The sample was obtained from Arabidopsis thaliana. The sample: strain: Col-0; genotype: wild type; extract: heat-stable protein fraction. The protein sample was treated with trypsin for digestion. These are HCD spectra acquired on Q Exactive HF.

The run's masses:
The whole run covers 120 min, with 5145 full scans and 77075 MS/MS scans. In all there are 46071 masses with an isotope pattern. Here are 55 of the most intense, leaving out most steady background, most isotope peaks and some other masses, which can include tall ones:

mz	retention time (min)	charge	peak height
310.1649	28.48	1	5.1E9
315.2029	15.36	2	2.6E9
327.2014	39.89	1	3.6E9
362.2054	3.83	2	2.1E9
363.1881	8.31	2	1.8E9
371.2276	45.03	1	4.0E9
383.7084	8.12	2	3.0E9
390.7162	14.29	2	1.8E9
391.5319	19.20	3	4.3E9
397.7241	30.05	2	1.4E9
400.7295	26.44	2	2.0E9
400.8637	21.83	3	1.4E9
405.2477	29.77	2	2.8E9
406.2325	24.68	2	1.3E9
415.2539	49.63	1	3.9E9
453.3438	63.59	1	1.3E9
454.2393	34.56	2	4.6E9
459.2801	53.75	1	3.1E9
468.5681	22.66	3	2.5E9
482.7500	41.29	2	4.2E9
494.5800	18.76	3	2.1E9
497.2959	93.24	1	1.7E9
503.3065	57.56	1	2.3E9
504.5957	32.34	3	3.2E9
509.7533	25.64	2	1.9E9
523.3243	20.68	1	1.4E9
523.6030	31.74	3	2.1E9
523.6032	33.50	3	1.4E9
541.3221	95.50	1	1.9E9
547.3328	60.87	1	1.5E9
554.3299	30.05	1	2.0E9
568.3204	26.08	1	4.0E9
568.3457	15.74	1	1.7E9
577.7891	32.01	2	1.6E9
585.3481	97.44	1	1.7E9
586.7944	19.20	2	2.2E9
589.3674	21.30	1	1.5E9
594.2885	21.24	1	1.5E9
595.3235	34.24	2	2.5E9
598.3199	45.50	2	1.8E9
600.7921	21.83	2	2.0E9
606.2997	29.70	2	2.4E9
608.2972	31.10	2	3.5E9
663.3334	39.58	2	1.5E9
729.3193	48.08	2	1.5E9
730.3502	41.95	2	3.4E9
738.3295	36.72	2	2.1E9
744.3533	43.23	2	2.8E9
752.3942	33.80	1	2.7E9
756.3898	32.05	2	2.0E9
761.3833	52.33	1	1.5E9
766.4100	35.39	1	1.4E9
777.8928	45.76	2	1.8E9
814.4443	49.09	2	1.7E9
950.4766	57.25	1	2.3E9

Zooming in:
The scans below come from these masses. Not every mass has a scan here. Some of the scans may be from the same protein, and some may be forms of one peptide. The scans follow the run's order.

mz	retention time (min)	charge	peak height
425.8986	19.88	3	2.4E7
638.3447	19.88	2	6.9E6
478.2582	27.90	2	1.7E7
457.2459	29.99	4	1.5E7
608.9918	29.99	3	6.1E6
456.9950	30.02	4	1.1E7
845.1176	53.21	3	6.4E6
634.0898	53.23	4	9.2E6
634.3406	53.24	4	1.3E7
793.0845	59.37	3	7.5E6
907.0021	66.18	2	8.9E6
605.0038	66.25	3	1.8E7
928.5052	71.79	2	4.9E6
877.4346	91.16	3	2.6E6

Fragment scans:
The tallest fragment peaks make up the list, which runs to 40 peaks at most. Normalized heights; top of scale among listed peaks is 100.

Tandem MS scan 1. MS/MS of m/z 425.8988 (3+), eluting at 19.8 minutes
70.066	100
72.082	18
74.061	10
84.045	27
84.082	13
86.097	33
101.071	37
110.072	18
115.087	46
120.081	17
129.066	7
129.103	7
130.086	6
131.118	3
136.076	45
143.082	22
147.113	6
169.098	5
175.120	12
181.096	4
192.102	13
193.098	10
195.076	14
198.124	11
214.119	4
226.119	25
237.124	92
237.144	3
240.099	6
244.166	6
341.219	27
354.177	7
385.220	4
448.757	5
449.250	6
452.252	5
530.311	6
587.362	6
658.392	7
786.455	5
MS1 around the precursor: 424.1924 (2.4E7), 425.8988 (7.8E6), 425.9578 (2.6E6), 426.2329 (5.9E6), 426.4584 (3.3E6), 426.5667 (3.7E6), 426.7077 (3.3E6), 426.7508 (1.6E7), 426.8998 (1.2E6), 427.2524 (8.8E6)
Ion assignments: [(147.113, "y1"), (74.061, "y1++"), (587.362, "y5"), (658.392, "y6"), (786.455, "y7"), (129.103, "y1-H2O"), (130.086, "y1-NH3"), (385.220, "y7-NH3++"), (449.250, "y8-NH3++"), (237.124, "a2"), (129.066, "AG internal"), (198.124, "PQ-CO internal"), (226.119, "PQ internal"), (354.177, "PQQ internal"), (70.066, "imm(P)"), (84.045, "imm(Q-NH3)"), (84.082, "imm(K-NH3)"), (86.097, "imm(L/I)"), (101.071, "imm(Q)"), (136.076, "imm(Y)")]
Plausible peptides:
1. TYPQQAGNIRK - 90%
Source protein: Eukaryotic translation initiation factor 5A-3 (ELF5A-3, Q9C505)

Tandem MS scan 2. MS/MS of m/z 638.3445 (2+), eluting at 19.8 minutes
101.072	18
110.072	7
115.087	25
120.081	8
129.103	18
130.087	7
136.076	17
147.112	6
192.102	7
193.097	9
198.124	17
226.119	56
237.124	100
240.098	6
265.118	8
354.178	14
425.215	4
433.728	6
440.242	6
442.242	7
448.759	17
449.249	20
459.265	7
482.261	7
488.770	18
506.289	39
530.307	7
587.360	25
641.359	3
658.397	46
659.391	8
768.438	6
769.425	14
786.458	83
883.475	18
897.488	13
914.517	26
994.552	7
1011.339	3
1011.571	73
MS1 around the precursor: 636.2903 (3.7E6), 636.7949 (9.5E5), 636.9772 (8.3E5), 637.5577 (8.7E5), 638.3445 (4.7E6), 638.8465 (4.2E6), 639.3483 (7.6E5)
The same neutral mass as scan 1, in a different charge state and at about the same time. Shared peaks include scan 1's y1, y5, y6 and y7.
Ion assignments: [(147.112, "y1"), (587.360, "y5"), (658.397, "y6"), (786.458, "y7"), (914.517, "y8"), (1011.571, "y9"), (506.289, "y9++"), (265.118, "b2"), (129.103, "y1-H2O"), (130.087, "y1-NH3"), (769.425, "y7-NH3"), (897.488, "y8-NH3"), (449.249, "y8-NH3++"), (994.552, "y9-NH3"), (237.124, "a2"), (198.124, "PQ-CO internal"), (226.119, "PQ internal"), (354.178, "PQQ internal"), (425.215, "PQQA internal"), (101.072, "imm(Q)"), (136.076, "imm(Y)")]
Plausible peptides:
1. TYPQQAGNIRK - 99%
Source protein: Eukaryotic translation initiation factor 5A-3 (ELF5A-3, Q9C505)

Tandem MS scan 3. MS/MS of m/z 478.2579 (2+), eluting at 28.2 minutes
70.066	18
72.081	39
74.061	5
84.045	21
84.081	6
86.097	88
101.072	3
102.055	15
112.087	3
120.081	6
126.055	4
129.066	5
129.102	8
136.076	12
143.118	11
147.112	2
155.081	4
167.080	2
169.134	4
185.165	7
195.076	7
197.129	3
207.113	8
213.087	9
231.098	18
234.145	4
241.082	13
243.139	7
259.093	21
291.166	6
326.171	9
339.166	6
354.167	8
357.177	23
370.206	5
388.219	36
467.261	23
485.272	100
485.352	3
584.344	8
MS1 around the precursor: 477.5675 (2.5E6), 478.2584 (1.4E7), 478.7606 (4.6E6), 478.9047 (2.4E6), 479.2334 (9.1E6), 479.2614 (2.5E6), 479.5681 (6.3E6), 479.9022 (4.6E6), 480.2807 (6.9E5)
Ion assignments: [(147.112, "y1"), (234.145, "y2"), (291.166, "y3"), (388.219, "y4"), (485.272, "y5"), (243.139, "y5++"), (584.344, "y6"), (259.093, "b2"), (129.102, "y1-H2O"), (370.206, "y4-H2O"), (467.261, "y5-H2O"), (241.082, "b2-H2O"), (354.167, "b3-H2O"), (102.055, "a1"), (231.098, "a2"), (155.081, "PG internal"), (169.134, "VP-CO internal"), (197.129, "VP internal"), (339.166, "PPGS internal"), (70.066, "imm(P)"), (72.081, "imm(V)"), (84.045, "imm(E-H2O)"), (84.081, "imm(K-NH3)"), (86.097, "imm(L/I)")]
Plausible peptides:
1. EEIVPPGSK - 99%
Source protein: Uncharacterized protein M7J2.50 (M7J2.50, O65604)

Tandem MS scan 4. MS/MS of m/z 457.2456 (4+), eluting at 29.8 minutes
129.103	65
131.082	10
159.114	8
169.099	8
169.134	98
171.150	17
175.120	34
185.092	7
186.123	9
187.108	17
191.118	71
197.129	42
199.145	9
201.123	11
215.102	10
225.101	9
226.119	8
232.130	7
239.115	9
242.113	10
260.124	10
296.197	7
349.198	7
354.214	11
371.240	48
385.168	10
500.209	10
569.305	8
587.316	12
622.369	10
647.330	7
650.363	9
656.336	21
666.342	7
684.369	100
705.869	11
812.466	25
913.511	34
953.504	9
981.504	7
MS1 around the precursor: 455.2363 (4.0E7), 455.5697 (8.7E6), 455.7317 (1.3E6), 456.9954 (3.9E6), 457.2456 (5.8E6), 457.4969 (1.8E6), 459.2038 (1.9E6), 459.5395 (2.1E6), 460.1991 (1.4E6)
Ion assignments: [(175.120, "y1"), (371.240, "y3"), (186.123, "y3++"), (587.316, "y5"), (684.369, "y6"), (812.466, "y7"), (913.511, "y8"), (569.305, "y10++"), (656.336, "y12++"), (705.869, "y13++"), (354.214, "y3-NH3"), (647.330, "y12-H2O++"), (191.118, "a2"), (159.114, "VS-CO internal"), (169.099, "VS-H2O internal"), (169.134, "PV-CO internal"), (171.150, "VV-CO internal"), (185.092, "PS internal"), (187.108, "VS internal"), (197.129, "PV internal"), (199.145, "VV internal"), (225.101, "SH internal"), (239.115, "HT internal"), (296.197, "PVV internal")]
Plausible peptides:
1. AFPVVSSSHTKPSEPVR selected as M+1 - 99%
Source protein: Uncharacterized protein M7J2.50 (M7J2.50, O65604)

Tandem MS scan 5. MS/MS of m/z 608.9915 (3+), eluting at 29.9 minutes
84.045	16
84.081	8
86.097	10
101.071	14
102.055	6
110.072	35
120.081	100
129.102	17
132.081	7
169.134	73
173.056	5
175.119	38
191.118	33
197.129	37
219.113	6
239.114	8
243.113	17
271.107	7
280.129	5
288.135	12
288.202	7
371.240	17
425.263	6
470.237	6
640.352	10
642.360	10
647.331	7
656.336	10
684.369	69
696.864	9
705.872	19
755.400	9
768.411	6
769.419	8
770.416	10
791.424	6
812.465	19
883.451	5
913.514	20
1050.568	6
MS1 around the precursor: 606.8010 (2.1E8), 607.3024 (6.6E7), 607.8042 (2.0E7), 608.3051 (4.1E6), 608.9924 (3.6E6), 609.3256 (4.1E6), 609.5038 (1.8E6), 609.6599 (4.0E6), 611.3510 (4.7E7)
Ion assignments: [(175.119, "y1"), (371.240, "y3"), (684.369, "y6"), (812.465, "y7"), (913.514, "y8"), (1050.568, "y9"), (656.336, "y12++"), (705.872, "y13++"), (755.400, "y14++"), (219.113, "b2"), (647.331, "y12-H2O++"), (696.864, "y13-H2O++"), (191.118, "a2"), (169.134, "PV-CO internal"), (197.129, "PV internal"), (239.114, "HT internal"), (84.045, "imm(E-H2O)"), (84.081, "imm(K-NH3)"), (102.055, "imm(E)"), (110.072, "imm(H)"), (120.081, "imm(F)")]
Plausible peptides:
1. AFPVVSSSHTKPSEPVR - 99%
Source protein: Uncharacterized protein M7J2.50 (M7J2.50, O65604)

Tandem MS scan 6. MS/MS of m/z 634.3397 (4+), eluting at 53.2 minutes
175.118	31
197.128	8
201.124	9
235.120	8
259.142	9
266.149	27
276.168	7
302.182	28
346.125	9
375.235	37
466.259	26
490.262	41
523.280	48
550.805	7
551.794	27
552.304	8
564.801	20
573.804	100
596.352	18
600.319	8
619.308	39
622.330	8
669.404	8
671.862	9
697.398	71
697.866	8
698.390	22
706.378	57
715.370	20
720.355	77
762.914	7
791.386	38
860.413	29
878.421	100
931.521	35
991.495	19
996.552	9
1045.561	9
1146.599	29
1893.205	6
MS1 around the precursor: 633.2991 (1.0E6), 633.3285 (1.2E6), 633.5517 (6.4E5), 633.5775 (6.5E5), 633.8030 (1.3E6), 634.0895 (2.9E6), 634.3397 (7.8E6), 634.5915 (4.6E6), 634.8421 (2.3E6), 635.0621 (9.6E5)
Ion assignments: [(175.118, "y1"), (276.168, "y2"), (375.235, "y3"), (490.262, "y4"), (619.308, "y5"), (720.355, "y6"), (791.386, "y7"), (878.421, "y8"), (991.495, "y9"), (596.352, "b6"), (697.398, "b7"), (931.521, "b9"), (466.259, "b9++"), (1045.561, "b10"), (523.280, "b10++"), (1146.599, "b11"), (573.804, "b11++"), (622.330, "b12++"), (671.862, "b13++"), (259.142, "y2-NH3"), (860.413, "y8-H2O"), (564.801, "b11-H2O++"), (706.378, "b14-H2O++"), (762.914, "b15-H2O++"), (669.404, "a7"), (197.128, "PV internal"), (201.124, "SL internal"), (235.120, "PH internal"), (346.125, "TED internal")]
Plausible peptides:
1. RGAPTLTPHNTPVSLLSATEDVTR selected as M+1 - 99%
Source protein: Uncharacterized protein M7J2.50 (M7J2.50, O65604)

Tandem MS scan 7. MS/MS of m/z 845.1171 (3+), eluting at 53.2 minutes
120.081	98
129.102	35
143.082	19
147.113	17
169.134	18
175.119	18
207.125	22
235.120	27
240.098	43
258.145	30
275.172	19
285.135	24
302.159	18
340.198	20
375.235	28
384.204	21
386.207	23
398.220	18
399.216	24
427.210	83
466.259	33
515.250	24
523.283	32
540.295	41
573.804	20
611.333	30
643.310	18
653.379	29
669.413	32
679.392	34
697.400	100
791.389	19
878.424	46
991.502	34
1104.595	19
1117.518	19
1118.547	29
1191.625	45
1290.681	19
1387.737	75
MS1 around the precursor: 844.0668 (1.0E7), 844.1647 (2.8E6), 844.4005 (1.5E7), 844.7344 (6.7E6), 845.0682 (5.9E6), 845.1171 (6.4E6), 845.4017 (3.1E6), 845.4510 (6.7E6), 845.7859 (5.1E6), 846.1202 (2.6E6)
Ion assignments: [(175.119, "y1"), (375.235, "y3"), (791.389, "y7"), (878.424, "y8"), (991.502, "y9"), (1104.595, "y10"), (1191.625, "y11"), (1290.681, "y12"), (1387.737, "y13"), (697.400, "b7"), (466.259, "b9++"), (523.283, "b10++"), (573.804, "b11++"), (679.392, "b7-H2O"), (340.198, "b7-H2O++"), (207.125, "PH-CO internal"), (235.120, "PH internal")]
Plausible peptides:
1. RGAPTLTPHNTPVSLLSATEDVTR - 99%
Source protein: Uncharacterized protein M7J2.50 (M7J2.50, O65604)

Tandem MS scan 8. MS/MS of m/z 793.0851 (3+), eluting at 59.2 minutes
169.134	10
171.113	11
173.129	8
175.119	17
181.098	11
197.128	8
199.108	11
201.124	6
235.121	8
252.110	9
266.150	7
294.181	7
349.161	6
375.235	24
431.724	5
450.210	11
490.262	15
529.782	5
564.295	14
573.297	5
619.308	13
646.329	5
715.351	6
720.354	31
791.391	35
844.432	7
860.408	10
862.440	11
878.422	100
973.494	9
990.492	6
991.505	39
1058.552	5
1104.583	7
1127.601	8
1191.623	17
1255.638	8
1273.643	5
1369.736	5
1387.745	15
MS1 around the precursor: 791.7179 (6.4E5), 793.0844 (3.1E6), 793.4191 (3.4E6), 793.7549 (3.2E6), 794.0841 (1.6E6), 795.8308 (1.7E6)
Relative to scan 7, this peptide measures about 156.10 Da lighter. Recurring here: scan 7's y1, y3, y7, y8, y9, y10, y11 and y13.
Ion assignments: [(175.119, "y1"), (375.235, "y3"), (490.262, "y4"), (619.308, "y5"), (720.354, "y6"), (791.391, "y7"), (878.422, "y8"), (991.505, "y9"), (1104.583, "y10"), (1191.623, "y11"), (1387.745, "y13"), (990.492, "b10"), (1273.643, "b13"), (860.408, "y8-H2O"), (973.494, "y9-H2O"), (1255.638, "b13-H2O"), (169.134, "PV-CO internal"), (171.113, "PT-CO internal"), (173.129, "SL-CO internal"), (181.098, "PT-H2O internal"), (197.128, "PV internal"), (199.108, "PT internal"), (201.124, "SL internal"), (235.121, "PH internal"), (252.110, "HN internal"), (349.161, "PHN internal"), (450.210, "TPHN internal"), (646.329, "PHNTPV internal")]
Plausible peptides:
1. GAPTLTPHNTPVSLLSATEDVTR - 99%
Source protein: Uncharacterized protein M7J2.50 (M7J2.50, O65604)

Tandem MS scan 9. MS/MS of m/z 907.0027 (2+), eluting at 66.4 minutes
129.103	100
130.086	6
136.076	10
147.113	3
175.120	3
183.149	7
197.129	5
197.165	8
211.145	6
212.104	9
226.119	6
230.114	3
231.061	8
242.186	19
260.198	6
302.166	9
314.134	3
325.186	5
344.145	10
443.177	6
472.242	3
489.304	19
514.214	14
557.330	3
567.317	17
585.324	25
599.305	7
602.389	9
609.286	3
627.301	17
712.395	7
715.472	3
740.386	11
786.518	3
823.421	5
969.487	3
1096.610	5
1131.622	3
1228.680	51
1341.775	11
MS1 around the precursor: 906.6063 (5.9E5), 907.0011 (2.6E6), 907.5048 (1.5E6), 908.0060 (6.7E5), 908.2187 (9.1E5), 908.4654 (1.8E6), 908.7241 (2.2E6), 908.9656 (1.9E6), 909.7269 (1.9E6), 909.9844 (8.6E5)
Ion assignments: [(147.113, "y1"), (260.198, "y2"), (489.304, "y4"), (602.389, "y5"), (715.472, "y6"), (1131.622, "y10"), (1228.680, "y11"), (1341.775, "y12"), (231.061, "b2"), (344.145, "b3"), (472.242, "b4"), (585.324, "b5"), (129.103, "y1-H2O"), (130.086, "y1-NH3"), (242.186, "y2-H2O"), (567.317, "b5-H2O"), (557.330, "a5"), (314.134, "PTD internal"), (443.177, "PTDE internal"), (514.214, "PTDEA internal"), (627.301, "PTDEAL internal")]
Plausible peptides:
1. DDLKLPTDEALLTQLK - 99%
Source protein: Eukaryotic translation initiation factor 5A-3 (ELF5A-3, Q9C505)

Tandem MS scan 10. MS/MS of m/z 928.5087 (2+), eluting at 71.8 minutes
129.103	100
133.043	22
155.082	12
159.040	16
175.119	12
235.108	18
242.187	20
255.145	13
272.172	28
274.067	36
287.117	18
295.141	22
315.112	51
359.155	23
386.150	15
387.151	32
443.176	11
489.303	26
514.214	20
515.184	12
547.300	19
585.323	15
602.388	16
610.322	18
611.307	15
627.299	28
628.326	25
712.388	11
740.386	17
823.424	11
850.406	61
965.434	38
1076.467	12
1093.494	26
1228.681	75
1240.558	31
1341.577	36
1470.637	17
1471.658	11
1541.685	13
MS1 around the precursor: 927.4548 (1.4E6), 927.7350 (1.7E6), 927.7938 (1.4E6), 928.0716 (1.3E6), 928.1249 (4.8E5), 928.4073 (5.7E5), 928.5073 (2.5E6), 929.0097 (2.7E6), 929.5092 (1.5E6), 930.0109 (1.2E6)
Ion assignments: [(489.303, "y4"), (602.388, "y5"), (1228.681, "y11"), (159.040, "b1"), (274.067, "b2"), (387.151, "b3"), (628.326, "b5"), (129.103, "y1-H2O"), (242.187, "y2-H2O"), (610.322, "b5-H2O"), (611.307, "b5-NH3"), (359.155, "a3"), (443.176, "PTDE internal"), (514.214, "PTDEA internal"), (627.299, "PTDEAL internal")]
Plausible peptides:
1. [Carbamyl]-DDLKLPTDEALLTQLK - 35%
Source protein: Eukaryotic translation initiation factor 5A-3 (ELF5A-3, Q9C505), if the peptide is right

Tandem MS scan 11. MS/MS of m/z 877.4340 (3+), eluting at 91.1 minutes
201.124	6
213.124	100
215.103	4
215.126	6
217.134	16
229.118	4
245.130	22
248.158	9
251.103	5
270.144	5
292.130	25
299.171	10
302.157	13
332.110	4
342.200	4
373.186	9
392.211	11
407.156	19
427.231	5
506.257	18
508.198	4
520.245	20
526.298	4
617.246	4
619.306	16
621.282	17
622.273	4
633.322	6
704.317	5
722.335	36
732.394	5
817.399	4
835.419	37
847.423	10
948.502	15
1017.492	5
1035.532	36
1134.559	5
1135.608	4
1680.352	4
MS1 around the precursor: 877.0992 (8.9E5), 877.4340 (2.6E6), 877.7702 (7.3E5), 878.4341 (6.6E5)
Ion assignments: [(248.158, "y2"), (392.211, "y4"), (506.257, "y5"), (621.282, "y6"), (722.335, "y7"), (835.419, "y8"), (948.502, "y9"), (1035.532, "y10"), (215.103, "b2"), (619.306, "b5"), (732.394, "b6"), (847.423, "b7"), (704.317, "y7-H2O"), (817.399, "y8-H2O"), (201.124, "IS internal"), (229.118, "ID internal"), (292.130, "YQ internal"), (332.110, "SED internal"), (342.200, "LID internal"), (407.156, "DYQ internal")]
Plausible peptides:
1. VDYQLIDISEDGFVSLLTDNGSTK selected as M+1 - 99%
Source protein: Eukaryotic translation initiation factor 5A-3 (ELF5A-3, Q9C505)

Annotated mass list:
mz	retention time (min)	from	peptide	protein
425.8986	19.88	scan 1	TYPQQAGNIRK	ELF5A-3
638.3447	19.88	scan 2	TYPQQAGNIRK	ELF5A-3
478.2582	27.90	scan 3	EEIVPPGSK	M7J2.50
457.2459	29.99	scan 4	AFPVVSSSHTKPSEPVR selected as M+1	M7J2.50
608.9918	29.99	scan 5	AFPVVSSSHTKPSEPVR	M7J2.50
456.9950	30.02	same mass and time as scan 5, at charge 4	AFPVVSSSHTKPSEPVR	M7J2.50
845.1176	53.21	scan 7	RGAPTLTPHNTPVSLLSATEDVTR	M7J2.50
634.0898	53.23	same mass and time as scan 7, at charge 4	RGAPTLTPHNTPVSLLSATEDVTR	M7J2.50
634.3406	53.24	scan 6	RGAPTLTPHNTPVSLLSATEDVTR selected as M+1	M7J2.50
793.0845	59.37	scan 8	GAPTLTPHNTPVSLLSATEDVTR	M7J2.50
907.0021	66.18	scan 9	DDLKLPTDEALLTQLK	ELF5A-3
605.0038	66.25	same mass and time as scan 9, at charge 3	DDLKLPTDEALLTQLK	ELF5A-3
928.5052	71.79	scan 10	[Carbamyl]-DDLKLPTDEALLTQLK (only a guess)	ELF5A-3, if the peptide is right
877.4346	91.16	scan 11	VDYQLIDISEDGFVSLLTDNGSTK selected as M+1	ELF5A-3

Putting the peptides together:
- Scans 1, 2, 9 and 11: 3 peptides of Eukaryotic translation initiation factor 5A-3 (ELF5A-3, Q9C505). These scans cover residues 18-28 and 88-127 of its 158 residues. Scan 10 may belong here too.
- Scans 3, 4, 5, 6, 7 and 8: 4 peptides of Uncharacterized protein M7J2.50 (M7J2.50, O65604). These scans cover residues 105-130 and 153-176 of its 627 residues.